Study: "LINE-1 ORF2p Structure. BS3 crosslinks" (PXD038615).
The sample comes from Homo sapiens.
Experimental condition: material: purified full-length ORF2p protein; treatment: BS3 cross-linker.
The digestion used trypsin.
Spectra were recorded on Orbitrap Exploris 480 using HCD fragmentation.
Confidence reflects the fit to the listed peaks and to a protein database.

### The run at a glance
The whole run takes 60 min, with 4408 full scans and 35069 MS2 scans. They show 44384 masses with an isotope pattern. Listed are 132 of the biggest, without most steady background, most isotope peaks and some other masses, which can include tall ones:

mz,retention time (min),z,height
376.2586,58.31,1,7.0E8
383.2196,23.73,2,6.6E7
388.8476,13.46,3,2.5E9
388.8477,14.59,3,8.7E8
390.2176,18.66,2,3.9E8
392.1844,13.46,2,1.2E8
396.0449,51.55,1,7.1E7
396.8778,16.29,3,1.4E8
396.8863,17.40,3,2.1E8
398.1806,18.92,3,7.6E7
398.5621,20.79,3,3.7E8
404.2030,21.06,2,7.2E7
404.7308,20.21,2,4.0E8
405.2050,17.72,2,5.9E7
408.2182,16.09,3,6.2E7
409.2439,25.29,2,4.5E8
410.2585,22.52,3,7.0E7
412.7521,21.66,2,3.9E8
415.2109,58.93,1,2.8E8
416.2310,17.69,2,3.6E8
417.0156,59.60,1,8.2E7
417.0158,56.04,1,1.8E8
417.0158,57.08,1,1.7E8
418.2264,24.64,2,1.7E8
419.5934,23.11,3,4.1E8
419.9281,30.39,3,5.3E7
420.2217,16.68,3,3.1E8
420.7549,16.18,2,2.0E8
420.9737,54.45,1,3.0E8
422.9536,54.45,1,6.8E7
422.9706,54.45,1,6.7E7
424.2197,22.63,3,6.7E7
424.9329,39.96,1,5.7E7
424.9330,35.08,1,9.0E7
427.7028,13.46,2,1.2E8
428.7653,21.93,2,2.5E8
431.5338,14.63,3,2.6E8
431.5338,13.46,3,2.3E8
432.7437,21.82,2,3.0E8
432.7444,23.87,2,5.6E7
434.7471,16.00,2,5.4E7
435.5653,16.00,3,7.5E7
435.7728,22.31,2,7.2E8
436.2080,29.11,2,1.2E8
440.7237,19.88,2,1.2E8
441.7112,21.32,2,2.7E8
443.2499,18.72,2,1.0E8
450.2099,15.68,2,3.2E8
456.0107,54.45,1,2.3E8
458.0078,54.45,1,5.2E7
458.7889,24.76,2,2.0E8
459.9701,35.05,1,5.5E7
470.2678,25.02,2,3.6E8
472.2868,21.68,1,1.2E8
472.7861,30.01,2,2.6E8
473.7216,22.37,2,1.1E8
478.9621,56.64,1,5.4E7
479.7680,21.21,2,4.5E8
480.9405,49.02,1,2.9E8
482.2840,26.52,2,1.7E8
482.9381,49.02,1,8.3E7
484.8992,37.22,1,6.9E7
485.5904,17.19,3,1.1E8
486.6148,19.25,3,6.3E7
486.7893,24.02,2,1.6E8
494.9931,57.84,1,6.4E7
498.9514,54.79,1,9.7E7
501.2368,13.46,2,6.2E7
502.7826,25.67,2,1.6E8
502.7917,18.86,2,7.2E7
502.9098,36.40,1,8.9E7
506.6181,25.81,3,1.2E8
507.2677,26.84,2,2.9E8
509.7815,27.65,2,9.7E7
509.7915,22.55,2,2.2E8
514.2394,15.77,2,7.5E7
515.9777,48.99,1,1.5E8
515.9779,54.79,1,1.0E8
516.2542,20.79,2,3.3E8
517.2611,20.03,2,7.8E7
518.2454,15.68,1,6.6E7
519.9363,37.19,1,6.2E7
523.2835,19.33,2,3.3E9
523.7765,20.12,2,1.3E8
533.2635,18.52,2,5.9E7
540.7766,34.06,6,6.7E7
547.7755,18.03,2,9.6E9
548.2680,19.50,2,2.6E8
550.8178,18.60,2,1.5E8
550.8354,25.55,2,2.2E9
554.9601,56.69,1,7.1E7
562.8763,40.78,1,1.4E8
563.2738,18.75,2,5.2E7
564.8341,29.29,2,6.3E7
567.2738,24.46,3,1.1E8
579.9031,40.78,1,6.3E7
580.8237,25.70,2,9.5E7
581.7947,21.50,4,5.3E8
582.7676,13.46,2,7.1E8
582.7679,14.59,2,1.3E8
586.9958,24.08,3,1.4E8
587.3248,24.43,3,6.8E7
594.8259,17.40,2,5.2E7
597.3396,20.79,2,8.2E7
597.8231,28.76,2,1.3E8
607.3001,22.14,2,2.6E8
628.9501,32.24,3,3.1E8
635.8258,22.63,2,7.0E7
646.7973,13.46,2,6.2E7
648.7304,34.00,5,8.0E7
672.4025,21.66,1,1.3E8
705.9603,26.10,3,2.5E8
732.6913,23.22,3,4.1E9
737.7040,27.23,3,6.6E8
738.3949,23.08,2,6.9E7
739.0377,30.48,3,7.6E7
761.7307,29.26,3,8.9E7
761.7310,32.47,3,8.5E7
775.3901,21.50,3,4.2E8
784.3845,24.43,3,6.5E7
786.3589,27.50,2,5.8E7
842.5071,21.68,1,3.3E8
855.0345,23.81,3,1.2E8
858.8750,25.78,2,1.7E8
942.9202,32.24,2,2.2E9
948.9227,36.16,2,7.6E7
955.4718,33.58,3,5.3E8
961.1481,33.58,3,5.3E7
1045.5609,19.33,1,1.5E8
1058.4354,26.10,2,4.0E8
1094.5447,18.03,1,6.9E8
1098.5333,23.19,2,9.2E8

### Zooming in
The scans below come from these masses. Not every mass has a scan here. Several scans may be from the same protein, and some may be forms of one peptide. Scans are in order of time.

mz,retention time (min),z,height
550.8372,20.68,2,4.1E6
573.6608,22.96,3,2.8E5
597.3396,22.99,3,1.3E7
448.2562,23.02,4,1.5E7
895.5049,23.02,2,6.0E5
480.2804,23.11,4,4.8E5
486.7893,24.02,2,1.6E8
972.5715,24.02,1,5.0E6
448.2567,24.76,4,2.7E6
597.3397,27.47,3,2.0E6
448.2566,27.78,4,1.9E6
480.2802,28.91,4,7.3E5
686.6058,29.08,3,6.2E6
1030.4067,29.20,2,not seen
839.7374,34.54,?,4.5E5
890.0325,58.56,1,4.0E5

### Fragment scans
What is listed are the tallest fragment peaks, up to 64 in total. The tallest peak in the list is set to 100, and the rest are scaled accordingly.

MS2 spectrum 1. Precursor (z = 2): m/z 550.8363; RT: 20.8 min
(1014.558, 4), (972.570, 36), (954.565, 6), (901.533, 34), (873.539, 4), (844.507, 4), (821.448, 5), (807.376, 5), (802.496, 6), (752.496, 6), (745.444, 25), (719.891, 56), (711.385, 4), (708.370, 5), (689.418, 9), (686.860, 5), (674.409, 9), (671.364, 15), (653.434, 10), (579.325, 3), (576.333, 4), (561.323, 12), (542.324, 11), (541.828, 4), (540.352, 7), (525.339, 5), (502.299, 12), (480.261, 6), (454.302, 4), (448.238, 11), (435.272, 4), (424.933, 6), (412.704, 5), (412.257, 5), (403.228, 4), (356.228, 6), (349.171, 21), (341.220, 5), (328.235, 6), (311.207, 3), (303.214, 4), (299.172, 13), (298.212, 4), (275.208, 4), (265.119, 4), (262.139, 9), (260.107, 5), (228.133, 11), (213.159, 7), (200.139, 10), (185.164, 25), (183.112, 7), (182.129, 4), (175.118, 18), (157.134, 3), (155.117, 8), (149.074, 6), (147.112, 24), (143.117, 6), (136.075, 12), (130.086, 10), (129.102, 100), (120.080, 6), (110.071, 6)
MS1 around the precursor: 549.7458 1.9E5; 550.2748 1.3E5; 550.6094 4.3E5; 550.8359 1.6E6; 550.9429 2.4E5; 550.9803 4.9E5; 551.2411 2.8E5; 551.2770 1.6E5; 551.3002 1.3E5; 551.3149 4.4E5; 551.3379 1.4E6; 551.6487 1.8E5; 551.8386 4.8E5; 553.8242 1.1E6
Peak assignments: 147.112 (y1 +K) | 262.139 (y2 +D) | 349.171 (y3 +S) | 448.238 (y4 +V) | 561.323 (y5 +L) | 674.409 (y6 +I) | 745.444 (y7 +A) | 844.507 (y8 +V) | 901.533 (y9 +G) | 972.570 (y10 +A) | 200.139 (b2 +KA) | 356.228 (b4 +GV) | 540.352 (b6 +AI) | 653.434 (b7 +L) | 752.496 (b8 +V) | 954.565 (b10 +SD) | 129.102 (y1-18) | 130.086 (y1-17) | 182.129 (b2-18) | 183.112 (b2-17) | 328.235 (a4) | 541.828 (precursor-18^2+) | 542.324 (precursor-17^2+) | 228.133 (int(AGV)) | 298.212 (int(AIL)) | 299.172 (int(AGVA)) | 341.220 (int(GVAI))
Peptide candidates:
1) KAGVAILVSDK, probability 99%
Source protein: LINE-1 retrotransposable element ORF2 protein (O00370)

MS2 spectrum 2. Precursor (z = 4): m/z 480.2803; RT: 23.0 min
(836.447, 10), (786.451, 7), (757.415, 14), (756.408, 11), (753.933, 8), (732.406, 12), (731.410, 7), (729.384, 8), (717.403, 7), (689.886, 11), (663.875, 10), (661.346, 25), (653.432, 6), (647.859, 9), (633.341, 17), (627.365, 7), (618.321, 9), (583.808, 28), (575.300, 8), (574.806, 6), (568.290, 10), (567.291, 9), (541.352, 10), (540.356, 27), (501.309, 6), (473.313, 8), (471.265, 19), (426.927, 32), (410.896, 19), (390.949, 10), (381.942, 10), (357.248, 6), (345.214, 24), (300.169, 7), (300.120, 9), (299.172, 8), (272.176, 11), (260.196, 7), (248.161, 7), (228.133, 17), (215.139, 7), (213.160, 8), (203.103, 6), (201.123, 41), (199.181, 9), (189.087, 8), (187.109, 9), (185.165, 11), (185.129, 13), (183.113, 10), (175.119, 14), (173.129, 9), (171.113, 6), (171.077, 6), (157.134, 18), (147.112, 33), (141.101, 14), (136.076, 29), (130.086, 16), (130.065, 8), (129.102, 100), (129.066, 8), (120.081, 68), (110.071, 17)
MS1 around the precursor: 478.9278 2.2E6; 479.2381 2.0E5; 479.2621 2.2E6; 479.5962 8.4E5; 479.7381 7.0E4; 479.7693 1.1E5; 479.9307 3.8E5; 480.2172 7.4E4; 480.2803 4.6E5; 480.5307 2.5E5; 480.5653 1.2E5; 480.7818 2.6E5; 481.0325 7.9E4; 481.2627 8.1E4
Compared with scan 1, this peptide measures about 817.43 Da heavier. The peaks in common include scan 1's b6, b7 and y1.
Peak assignments: 147.112 (y1 +K) | 248.161 (y2 +T) | 345.214 (y3 +P) | 473.313 (y4 +K) | 836.447 (y7 +TDF) | 583.808 (y10^2+ +SDK) | 633.341 (y11^2+ +V) | 689.886 (y12^2+ +L) | 540.356 (b6) | 653.432 (b7 +L) | 129.102 (y1-18) | 130.086 (y1-17) | 717.403 (y6-18) | 574.806 (y10-18^2+) | 575.300 (y10-17^2+) | 183.113 (b2-17) | 120.081 (b3-18^2+) | 228.133 (int(AGV)) | 299.172 (int(AGVA))
Peptide candidates:
1) KAGVAILVSDKTDFKPTK, probability 90%
Source protein: LINE-1 retrotransposable element ORF2 protein (O00370)

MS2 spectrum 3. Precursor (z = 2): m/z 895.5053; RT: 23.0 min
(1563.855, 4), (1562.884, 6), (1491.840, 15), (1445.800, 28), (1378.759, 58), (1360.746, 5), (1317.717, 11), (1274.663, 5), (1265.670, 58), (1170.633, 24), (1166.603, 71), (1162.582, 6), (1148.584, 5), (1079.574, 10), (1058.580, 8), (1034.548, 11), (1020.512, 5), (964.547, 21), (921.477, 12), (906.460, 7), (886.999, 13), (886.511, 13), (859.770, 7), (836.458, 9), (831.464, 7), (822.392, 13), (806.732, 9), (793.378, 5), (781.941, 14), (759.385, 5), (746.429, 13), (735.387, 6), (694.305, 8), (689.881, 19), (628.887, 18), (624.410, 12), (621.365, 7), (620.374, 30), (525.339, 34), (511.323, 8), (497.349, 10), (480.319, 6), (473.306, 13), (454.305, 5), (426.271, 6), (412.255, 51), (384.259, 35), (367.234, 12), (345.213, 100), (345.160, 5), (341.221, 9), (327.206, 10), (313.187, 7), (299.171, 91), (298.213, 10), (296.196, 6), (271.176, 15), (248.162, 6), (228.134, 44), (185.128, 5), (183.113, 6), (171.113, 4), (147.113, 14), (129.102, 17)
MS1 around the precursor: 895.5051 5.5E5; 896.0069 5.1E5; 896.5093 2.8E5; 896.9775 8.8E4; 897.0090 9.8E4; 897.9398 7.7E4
Relative to scan 2, this peptide measures about 128.10 Da lighter. The peaks in common include that scan's y1, y2, y3, y4, y7 and y12^2+. Shifted by that mass: scan 2's b6 to 412.255 (b5 here), b7 to 525.339 (b6 here).
Peak assignments: 147.113 (y1 +K) | 248.162 (y2 +T) | 345.213 (y3 +P) | 473.306 (y4 +K) | 620.374 (y5 +F) | 836.458 (y7 +TD) | 964.547 (y8 +K) | 1079.574 (y9 +D) | 1166.603 (y10 +S) | 1265.670 (y11 +V) | 1378.759 (y12 +L) | 689.881 (y12^2+) | 1491.840 (y13 +I) | 746.429 (y13^2+) | 1562.884 (y14 +A) | 781.941 (y14^2+) | 228.134 (b3 +AGV) | 299.171 (b4 +A) | 412.255 (b5 +I) | 525.339 (b6 +L) | 624.410 (b7 +V) | 1170.633 (b12) | 1317.717 (b13 +F) | 1445.800 (b14 +K) | 129.102 (y1-18) | 327.206 (y3-18) | 1148.584 (y10-18) | 1360.746 (y12-18) | 271.176 (a4) | 384.259 (a5) | 886.511 (precursor-18^2+) | 886.999 (precursor-17^2+) | 171.113 (int(VA)) | 185.128 (int(AI)) | 298.213 (int(AIL)) | 341.221 (int(GVAI))
Peptide candidates:
1) AGVAILVSDKTDFKPTK, probability 99%
Source protein: LINE-1 retrotransposable element ORF2 protein (O00370)

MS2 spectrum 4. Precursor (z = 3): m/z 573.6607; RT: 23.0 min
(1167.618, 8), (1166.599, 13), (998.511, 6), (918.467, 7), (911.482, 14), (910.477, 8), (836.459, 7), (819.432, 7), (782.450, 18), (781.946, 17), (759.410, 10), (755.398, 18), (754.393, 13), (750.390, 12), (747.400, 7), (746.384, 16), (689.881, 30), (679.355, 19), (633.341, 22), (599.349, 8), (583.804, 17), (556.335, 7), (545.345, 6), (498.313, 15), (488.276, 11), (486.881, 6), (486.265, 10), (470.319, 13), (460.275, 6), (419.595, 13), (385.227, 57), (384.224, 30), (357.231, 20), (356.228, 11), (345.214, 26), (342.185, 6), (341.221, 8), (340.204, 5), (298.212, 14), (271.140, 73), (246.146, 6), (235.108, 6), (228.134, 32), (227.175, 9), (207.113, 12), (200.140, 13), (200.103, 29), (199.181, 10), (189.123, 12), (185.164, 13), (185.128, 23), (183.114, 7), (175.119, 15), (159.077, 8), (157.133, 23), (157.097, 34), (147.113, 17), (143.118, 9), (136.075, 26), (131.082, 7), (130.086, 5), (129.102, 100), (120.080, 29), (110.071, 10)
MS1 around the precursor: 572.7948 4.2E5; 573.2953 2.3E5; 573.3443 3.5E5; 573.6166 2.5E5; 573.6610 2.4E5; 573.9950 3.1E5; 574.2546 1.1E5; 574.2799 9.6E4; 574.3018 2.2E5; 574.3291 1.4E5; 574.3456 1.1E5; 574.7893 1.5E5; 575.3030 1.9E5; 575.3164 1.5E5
Compared with scan 3, this peptide measures about 71.04 Da lighter. Recurring here: that scan's y1, y3, y7, y10, y12^2+ and y14^2+. Moved by the same mass: scan 3's b3 to 157.097 (b2 here), b4 to 228.134 (b3 here), b5 to 341.221 (b4 here).
Peak assignments: 147.113 (y1 +K) | 345.214 (y3 +PT) | 836.459 (y7) | 1166.599 (y10 +SDK) | 583.804 (y10^2+) | 633.341 (y11^2+ +V) | 689.881 (y12^2+ +L) | 781.946 (y14^2+ +AI) | 157.097 (b2 +GV) | 228.134 (b3 +A) | 341.221 (b4 +I) | 130.086 (y1-17) | 819.432 (y7-17) | 129.102 (a2) | 200.140 (a3) | 298.212 (int(AIL)) | 120.080 (Imm-F) | 782.450 (y14^2+ M+1)
Peptide candidates:
1) GVAILVSDKTDFKPTK, probability 99%
Source protein: LINE-1 retrotransposable element ORF2 protein (O00370)

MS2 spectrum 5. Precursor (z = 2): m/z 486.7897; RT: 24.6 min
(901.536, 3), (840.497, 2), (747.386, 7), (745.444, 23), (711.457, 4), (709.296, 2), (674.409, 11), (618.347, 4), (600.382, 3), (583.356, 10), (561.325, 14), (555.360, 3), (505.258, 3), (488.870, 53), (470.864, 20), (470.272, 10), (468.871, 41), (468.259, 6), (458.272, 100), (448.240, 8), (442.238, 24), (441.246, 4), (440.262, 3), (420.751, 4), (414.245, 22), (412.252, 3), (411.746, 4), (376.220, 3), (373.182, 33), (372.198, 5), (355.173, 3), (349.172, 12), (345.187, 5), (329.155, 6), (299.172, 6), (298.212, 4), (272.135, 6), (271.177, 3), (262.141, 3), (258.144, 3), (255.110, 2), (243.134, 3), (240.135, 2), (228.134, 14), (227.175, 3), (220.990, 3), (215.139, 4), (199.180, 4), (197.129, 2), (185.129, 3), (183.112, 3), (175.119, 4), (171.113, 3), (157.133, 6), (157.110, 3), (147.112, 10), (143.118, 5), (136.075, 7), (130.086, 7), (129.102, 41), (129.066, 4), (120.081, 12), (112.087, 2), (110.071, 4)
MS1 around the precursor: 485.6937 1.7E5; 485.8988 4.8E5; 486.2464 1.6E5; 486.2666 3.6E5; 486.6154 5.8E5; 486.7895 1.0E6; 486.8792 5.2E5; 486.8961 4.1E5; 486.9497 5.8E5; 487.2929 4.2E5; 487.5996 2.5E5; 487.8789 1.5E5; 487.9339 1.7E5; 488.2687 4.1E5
Against scan 1, the neutral mass is about 128.09 Da lighter. The peaks in common include scan 1's y1, y2, y3, y4, y5, y6, y7 and y9. Moved by the same mass: scan 1's b4 to 228.134 (b3 here), b6 to 412.252 (b5 here).
Peak assignments: 147.112 (y1 +K) | 262.141 (y2 +D) | 349.172 (y3 +S) | 448.240 (y4 +V) | 561.325 (y5 +L) | 674.409 (y6 +I) | 745.444 (y7 +A) | 901.536 (y9 +GV) | 129.066 (b2 +AG) | 228.134 (b3 +V) | 299.172 (b4 +A) | 412.252 (b5 +I) | 129.102 (y1-18) | 130.086 (y1-17) | 414.245 (y8-17^2+) | 271.177 (a4) | 298.212 (int(AIL))
Peptide candidates:
1) AGVAILVSDK, probability 99%
Source protein: LINE-1 retrotransposable element ORF2 protein (O00370)
Probably co-isolated: IRAELKEIETQK (3+, m/z 486.62): 376.220 (y3) | 470.272 (b4) | 505.258 (y4) | 583.356 (b5) | 618.347 (y5) | 747.386 (y6) | 840.497 (b7)

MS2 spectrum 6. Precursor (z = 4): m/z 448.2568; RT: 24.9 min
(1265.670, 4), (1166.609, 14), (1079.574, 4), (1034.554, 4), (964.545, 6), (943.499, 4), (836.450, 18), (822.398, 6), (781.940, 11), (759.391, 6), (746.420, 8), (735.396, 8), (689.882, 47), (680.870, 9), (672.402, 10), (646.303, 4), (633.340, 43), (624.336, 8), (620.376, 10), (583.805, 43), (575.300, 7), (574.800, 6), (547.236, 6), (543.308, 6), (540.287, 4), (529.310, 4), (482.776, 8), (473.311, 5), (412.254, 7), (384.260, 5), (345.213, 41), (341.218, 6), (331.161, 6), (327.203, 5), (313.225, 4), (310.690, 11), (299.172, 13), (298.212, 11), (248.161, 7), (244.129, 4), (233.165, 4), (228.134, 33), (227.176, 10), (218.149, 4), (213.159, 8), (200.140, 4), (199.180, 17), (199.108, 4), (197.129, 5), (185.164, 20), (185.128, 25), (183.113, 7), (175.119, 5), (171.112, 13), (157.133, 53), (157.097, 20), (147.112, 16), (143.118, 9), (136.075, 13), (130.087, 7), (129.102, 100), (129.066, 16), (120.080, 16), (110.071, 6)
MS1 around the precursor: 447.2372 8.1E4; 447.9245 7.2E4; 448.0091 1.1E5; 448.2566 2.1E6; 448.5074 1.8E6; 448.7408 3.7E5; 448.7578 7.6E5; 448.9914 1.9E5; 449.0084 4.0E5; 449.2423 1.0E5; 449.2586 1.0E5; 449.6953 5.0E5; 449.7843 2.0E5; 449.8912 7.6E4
Same neutral mass as scan 3, at another charge, but 2 min later. The peaks in common include scan 3's y7, y8, y9, y10, y11, y12^2+, y13^2+ and y14^2+.
Peak assignments: 147.112 (y1 +K) | 248.161 (y2 +T) | 345.213 (y3 +P) | 473.311 (y4 +K) | 620.376 (y5 +F) | 310.690 (y5^2+) | 735.396 (y6 +D) | 836.450 (y7 +T) | 964.545 (y8 +K) | 482.776 (y8^2+) | 1079.574 (y9 +D) | 540.287 (y9^2+) | 1166.609 (y10 +S) | 583.805 (y10^2+) | 1265.670 (y11 +V) | 633.340 (y11^2+) | 689.882 (y12^2+ +L) | 746.420 (y13^2+ +I) | 781.940 (y14^2+ +A) | 129.066 (b2 +AG) | 228.134 (b3 +V) | 299.172 (b4 +A) | 412.254 (b5 +I) | 129.102 (y1-18) | 130.087 (y1-17) | 327.203 (y3-18) | 574.800 (y10-18^2+) | 624.336 (y11-18^2+) | 680.870 (y12-18^2+) | 200.140 (a3) | 384.260 (a5) | 143.118 (int(VA-28)) | 157.097 (int(GV)) | 157.133 (int(AI-28)) | 171.112 (int(VA)) | 185.128 (int(AI)) | 185.164 (int(LV-28)) | 199.108 (int(PT)) | 199.180 (int(IL-28)) | 213.159 (int(LV)) | 227.176 (int(IL)) | 244.129 (int(DK)) | 298.212 (int(AIL)) | 331.161 (int(SDK)) | 341.218 (int(GVAI)) | 120.080 (Imm-F) | 575.300 (y10-18^2+ M+1)
Peptide candidates:
1) AGVAILVSDKTDFKPTK, probability 99%
Source protein: LINE-1 retrotransposable element ORF2 protein (O00370)

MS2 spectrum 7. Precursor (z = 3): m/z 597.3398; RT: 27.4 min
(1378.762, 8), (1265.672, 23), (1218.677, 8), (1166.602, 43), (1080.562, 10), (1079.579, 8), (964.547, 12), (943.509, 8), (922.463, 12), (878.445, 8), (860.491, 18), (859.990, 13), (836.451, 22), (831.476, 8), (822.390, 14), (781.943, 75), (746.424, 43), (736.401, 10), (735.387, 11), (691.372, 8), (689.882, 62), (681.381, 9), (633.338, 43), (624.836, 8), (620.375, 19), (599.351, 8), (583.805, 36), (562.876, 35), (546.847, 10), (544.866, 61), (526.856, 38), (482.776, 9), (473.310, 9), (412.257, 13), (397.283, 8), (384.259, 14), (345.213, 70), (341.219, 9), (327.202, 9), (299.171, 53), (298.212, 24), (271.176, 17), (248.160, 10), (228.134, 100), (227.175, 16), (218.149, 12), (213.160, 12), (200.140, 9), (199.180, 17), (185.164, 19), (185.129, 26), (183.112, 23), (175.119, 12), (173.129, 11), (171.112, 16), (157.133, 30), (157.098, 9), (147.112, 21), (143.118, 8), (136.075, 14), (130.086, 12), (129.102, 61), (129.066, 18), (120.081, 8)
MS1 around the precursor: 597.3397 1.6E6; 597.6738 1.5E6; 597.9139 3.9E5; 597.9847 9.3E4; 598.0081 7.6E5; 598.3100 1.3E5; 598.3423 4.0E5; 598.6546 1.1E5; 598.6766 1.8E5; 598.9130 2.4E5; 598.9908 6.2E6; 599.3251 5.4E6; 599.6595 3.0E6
Same neutral mass as scan 6, in a different charge state, but 2 min later. Recurring here: scan 6's y9, y10, y10^2+, y11, y11^2+, y12^2+, y13^2+ and y14^2+.
Peak assignments: 147.112 (y1 +K) | 248.160 (y2 +T) | 345.213 (y3 +P) | 473.310 (y4 +K) | 620.375 (y5 +F) | 836.451 (y7 +TD) | 964.547 (y8 +K) | 482.776 (y8^2+) | 1079.579 (y9 +D) | 1166.602 (y10 +S) | 583.805 (y10^2+) | 1265.672 (y11 +V) | 633.338 (y11^2+) | 1378.762 (y12 +L) | 689.882 (y12^2+) | 746.424 (y13^2+ +I) | 781.943 (y14^2+ +A) | 831.476 (y15^2+ +V) | 859.990 (y16^2+ +G) | 129.066 (b2 +AG) | 228.134 (b3 +V) | 299.171 (b4 +A) | 412.257 (b5 +I) | 129.102 (y1-18) | 130.086 (y1-17) | 327.202 (y3-18) | 200.140 (a3) | 271.176 (a4) | 384.259 (a5) | 143.118 (int(VA-28)) | 157.098 (int(GV)) | 157.133 (int(AI-28)) | 171.112 (int(VA)) | 185.129 (int(AI)) | 185.164 (int(LV-28)) | 199.180 (int(IL-28)) | 213.160 (int(LV)) | 227.175 (int(IL)) | 298.212 (int(AIL)) | 341.219 (int(GVAI)) | 397.283 (int(VAIL)) | 120.081 (Imm-F) | 860.491 (y16^2+ M+1)
Peptide candidates:
1) AGVAILVSDKTDFKPTK, probability 99%
Source protein: LINE-1 retrotransposable element ORF2 protein (O00370)

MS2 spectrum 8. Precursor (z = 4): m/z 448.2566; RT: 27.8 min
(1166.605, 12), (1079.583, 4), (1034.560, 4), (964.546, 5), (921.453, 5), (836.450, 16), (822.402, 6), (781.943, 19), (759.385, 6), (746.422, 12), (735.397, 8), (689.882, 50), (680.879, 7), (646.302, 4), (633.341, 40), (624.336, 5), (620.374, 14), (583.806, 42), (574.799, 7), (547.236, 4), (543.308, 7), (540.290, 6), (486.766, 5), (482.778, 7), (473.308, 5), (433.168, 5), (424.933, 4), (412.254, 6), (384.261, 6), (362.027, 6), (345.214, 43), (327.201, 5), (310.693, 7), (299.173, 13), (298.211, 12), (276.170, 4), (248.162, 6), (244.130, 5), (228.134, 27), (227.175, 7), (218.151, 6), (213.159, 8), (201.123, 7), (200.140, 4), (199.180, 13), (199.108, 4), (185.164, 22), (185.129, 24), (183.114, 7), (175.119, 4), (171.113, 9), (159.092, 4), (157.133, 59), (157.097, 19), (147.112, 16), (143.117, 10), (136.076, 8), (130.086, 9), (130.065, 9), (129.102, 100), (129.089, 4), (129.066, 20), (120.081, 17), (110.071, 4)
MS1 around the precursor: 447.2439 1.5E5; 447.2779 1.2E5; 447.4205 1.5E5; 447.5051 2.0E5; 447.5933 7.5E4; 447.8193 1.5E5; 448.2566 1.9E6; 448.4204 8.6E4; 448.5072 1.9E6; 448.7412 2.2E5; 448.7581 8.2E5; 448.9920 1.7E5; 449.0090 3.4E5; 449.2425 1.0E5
Same neutral mass as scan 7, at another charge and at about the same time. Shared peaks include that scan's y8^2+, y9, y10, y10^2+, y11^2+, y12^2+, y13^2+ and y14^2+.
Peak assignments: 147.112 (y1 +K) | 248.162 (y2 +T) | 345.214 (y3 +P) | 473.308 (y4 +K) | 620.374 (y5 +F) | 310.693 (y5^2+) | 735.397 (y6 +D) | 836.450 (y7 +T) | 964.546 (y8 +K) | 482.778 (y8^2+) | 1079.583 (y9 +D) | 540.290 (y9^2+) | 1166.605 (y10 +S) | 583.806 (y10^2+) | 633.341 (y11^2+ +V) | 689.882 (y12^2+ +L) | 746.422 (y13^2+ +I) | 781.943 (y14^2+ +A) | 129.066 (b2 +AG) | 228.134 (b3 +V) | 299.173 (b4 +A) | 412.254 (b5 +I) | 129.102 (y1-18) | 130.086 (y1-17) | 327.201 (y3-18) | 574.799 (y10-18^2+) | 624.336 (y11-18^2+) | 680.879 (y12-18^2+) | 200.140 (a3) | 384.261 (a5) | 143.117 (int(VA-28)) | 157.097 (int(GV)) | 157.133 (int(AI-28)) | 171.113 (int(VA)) | 185.129 (int(AI)) | 185.164 (int(LV-28)) | 199.108 (int(PT)) | 199.180 (int(IL-28)) | 213.159 (int(LV)) | 227.175 (int(IL)) | 244.130 (int(DK)) | 276.170 (int(FK)) | 298.211 (int(AIL)) | 120.081 (Imm-F)
Peptide candidates:
1) AGVAILVSDKTDFKPTK, probability 99%
Source protein: LINE-1 retrotransposable element ORF2 protein (O00370)

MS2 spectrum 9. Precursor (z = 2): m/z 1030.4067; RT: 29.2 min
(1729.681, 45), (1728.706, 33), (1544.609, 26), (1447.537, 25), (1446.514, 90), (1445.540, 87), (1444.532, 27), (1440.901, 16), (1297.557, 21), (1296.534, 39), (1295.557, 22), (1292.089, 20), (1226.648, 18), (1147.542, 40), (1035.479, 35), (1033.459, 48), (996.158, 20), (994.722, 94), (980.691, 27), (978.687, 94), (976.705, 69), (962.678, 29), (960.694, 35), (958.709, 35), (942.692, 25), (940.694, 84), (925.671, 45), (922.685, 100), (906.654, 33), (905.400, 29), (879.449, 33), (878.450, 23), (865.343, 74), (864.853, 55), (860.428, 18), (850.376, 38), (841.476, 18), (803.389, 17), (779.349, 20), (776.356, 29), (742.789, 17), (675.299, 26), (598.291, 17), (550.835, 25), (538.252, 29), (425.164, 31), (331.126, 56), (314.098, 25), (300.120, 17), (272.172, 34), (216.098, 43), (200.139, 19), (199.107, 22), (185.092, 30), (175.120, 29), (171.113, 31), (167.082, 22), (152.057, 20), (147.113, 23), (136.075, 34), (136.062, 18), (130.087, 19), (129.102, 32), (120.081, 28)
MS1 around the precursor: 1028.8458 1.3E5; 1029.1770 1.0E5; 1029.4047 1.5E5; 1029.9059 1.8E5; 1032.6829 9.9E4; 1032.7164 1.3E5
Peak assignments: 175.120 (y1 +R) | 425.164 (y3 +TC[+45.9877]) | 538.252 (y4 +L) | 675.299 (y5 +H) | 776.356 (y6 +T) | 905.400 (y7 +E) | 1033.459 (y8 +Q) | 1295.557 (y10 +C[+45.9877]I) | 1444.532 (y11 +C[+45.9877]) | 216.098 (b2 +SQ) | 331.126 (b3 +D) | 314.098 (b3-17) | 1445.540 (y11 M+1)
Peptide candidates:
1) SQDPSVC[+45.9877]C[+45.9877]IQETHLTC[+45.9877]R via the M+2 peak, probability 85%
2) SQDPSVC[+45.9877]C[+45.9877]IQ[+0.9840]ETHLTC[+45.9877]R via the M+1 peak, probability 10%
Source protein: LINE-1 retrotransposable element ORF2 protein (O00370)

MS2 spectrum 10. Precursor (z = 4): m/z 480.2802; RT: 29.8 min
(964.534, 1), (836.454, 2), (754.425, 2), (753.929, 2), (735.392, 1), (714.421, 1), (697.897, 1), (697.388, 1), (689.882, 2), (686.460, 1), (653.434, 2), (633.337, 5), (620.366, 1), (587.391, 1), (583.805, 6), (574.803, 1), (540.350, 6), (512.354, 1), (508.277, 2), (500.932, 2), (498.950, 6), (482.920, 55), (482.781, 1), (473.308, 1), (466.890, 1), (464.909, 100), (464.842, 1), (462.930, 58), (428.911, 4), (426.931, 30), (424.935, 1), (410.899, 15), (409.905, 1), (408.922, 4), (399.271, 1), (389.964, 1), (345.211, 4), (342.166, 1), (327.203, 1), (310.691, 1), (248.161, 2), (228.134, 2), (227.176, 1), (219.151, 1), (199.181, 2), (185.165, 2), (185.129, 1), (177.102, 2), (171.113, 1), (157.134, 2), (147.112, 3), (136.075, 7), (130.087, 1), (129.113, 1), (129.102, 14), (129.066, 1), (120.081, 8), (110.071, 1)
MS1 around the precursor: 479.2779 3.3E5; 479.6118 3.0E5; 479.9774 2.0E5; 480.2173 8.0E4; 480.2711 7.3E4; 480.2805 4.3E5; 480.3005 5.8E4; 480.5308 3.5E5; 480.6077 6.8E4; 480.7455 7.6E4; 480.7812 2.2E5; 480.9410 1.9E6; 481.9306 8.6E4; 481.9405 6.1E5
The same precursor as scan 2, but 7 min later. Shared peaks include that scan's y1, y2, y3, y4, y7, y10^2+, y11^2+ and y12^2+.
Peak assignments: 147.112 (y1 +K) | 248.161 (y2 +T) | 345.211 (y3 +P) | 473.308 (y4 +K) | 620.366 (y5 +F) | 310.691 (y5^2+) | 735.392 (y6 +D) | 836.454 (y7 +T) | 964.534 (y8 +K) | 482.781 (y8^2+) | 583.805 (y10^2+ +SD) | 633.337 (y11^2+ +V) | 689.882 (y12^2+ +L) | 540.350 (b6) | 653.434 (b7 +L) | 129.102 (y1-18) | 130.087 (y1-17) | 327.203 (y3-18) | 574.803 (y10-18^2+) | 120.081 (b3-18^2+) | 512.354 (a6)
Peptide candidates:
1) KAGVAILVSDKTDFKPTK, probability 90%
Source protein: LINE-1 retrotransposable element ORF2 protein (O00370)

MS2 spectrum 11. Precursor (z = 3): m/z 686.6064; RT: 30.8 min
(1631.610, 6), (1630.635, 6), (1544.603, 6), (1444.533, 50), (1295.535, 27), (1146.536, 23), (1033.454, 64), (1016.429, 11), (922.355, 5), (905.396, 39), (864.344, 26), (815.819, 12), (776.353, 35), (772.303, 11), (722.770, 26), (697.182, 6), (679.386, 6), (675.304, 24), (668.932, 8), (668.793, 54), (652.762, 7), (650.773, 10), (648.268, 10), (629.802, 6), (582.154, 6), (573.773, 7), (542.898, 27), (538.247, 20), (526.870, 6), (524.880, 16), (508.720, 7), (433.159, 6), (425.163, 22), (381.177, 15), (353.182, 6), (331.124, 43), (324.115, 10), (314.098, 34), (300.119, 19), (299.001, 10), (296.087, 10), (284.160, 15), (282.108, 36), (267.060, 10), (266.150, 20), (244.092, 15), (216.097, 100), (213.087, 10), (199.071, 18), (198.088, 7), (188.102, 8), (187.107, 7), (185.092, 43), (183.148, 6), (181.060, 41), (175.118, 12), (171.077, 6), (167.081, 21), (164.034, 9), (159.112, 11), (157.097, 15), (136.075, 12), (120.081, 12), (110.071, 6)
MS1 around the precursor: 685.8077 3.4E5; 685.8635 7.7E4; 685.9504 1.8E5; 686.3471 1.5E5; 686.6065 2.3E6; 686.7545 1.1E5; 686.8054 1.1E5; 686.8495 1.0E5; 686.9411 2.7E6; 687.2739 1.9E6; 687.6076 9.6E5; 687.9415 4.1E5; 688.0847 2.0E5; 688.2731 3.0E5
Peak assignments: 175.118 (y1 +R) | 324.115 (y2 +C[+45.9877]) | 425.163 (y3 +T) | 213.087 (y3^2+) | 538.247 (y4 +L) | 675.304 (y5 +H) | 776.353 (y6 +T) | 905.396 (y7 +E) | 1033.454 (y8 +Q) | 1146.536 (y9 +I) | 573.773 (y9^2+) | 1295.535 (y10 +C[+45.9877]) | 648.268 (y10^2+) | 1444.533 (y11 +C[+45.9877]) | 722.770 (y11^2+) | 772.303 (y12^2+ +V) | 1630.635 (y13 +S) | 815.819 (y13^2+) | 864.344 (y14^2+ +P) | 216.097 (b2 +SQ) | 331.124 (b3 +D) | 1016.429 (y8-17) | 508.720 (y8-17^2+) | 198.088 (b2-18) | 199.071 (b2-17) | 314.098 (b3-17) | 188.102 (a2) | 157.097 (int(PS-28)) | 159.112 (int(SV-28)) | 167.081 (int(PS-18)) | 185.092 (int(PS)) | 187.107 (int(SV)) | 244.092 (int(QD)) | 266.150 (int(PSV-18)) | 282.108 (int(DPS-18)) | 284.160 (int(PSV)) | 299.001 (int(C[+45.9877]C[+45.9877])) | 300.119 (int(DPS)) | 433.159 (int(PSVC[+45.9877])) | 582.154 (int(PSVC[+45.9877]C[+45.9877])) | 110.071 (Imm-H)
Peptide candidates:
1) SQDPSVC[+45.9877]C[+45.9877]IQETHLTC[+45.9877]R, probability 99%
Source protein: LINE-1 retrotransposable element ORF2 protein (O00370)

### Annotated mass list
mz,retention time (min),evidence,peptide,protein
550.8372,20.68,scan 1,KAGVAILVSDK,LINE-1 retrotransposable element ORF2 protein (O00370)
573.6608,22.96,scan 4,GVAILVSDKTDFKPTK,LINE-1 retrotransposable element ORF2 protein (O00370)
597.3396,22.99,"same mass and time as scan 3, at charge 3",AGVAILVSDKTDFKPTK,LINE-1 retrotransposable element ORF2 protein (O00370)
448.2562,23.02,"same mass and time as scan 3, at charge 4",AGVAILVSDKTDFKPTK,LINE-1 retrotransposable element ORF2 protein (O00370)
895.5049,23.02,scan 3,AGVAILVSDKTDFKPTK,LINE-1 retrotransposable element ORF2 protein (O00370)
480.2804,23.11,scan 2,KAGVAILVSDKTDFKPTK,LINE-1 retrotransposable element ORF2 protein (O00370)
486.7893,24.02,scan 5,AGVAILVSDK,LINE-1 retrotransposable element ORF2 protein (O00370)
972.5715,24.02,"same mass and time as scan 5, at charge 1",AGVAILVSDK,LINE-1 retrotransposable element ORF2 protein (O00370)
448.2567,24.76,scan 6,AGVAILVSDKTDFKPTK,LINE-1 retrotransposable element ORF2 protein (O00370)
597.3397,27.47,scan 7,AGVAILVSDKTDFKPTK,LINE-1 retrotransposable element ORF2 protein (O00370)
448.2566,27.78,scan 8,AGVAILVSDKTDFKPTK,LINE-1 retrotransposable element ORF2 protein (O00370)
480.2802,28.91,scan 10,KAGVAILVSDKTDFKPTK,LINE-1 retrotransposable element ORF2 protein (O00370)
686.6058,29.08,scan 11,SQDPSVC[+45.9877]C[+45.9877]IQETHLTC[+45.9877]R,LINE-1 retrotransposable element ORF2 protein (O00370)
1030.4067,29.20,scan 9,SQDPSVC[+45.9877]C[+45.9877]IQETHLTC[+45.9877]R via the M+2 peak,LINE-1 retrotransposable element ORF2 protein (O00370)
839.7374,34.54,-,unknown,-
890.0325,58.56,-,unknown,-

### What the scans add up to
- Scans 1, 2, 3, 4, 5, 6, 7, 8, 9, 10 and 11: 6 peptides of LINE-1 retrotransposable element ORF2 protein (O00370). These scans cover residues 33-49 and 71-88 of its 1275 residues.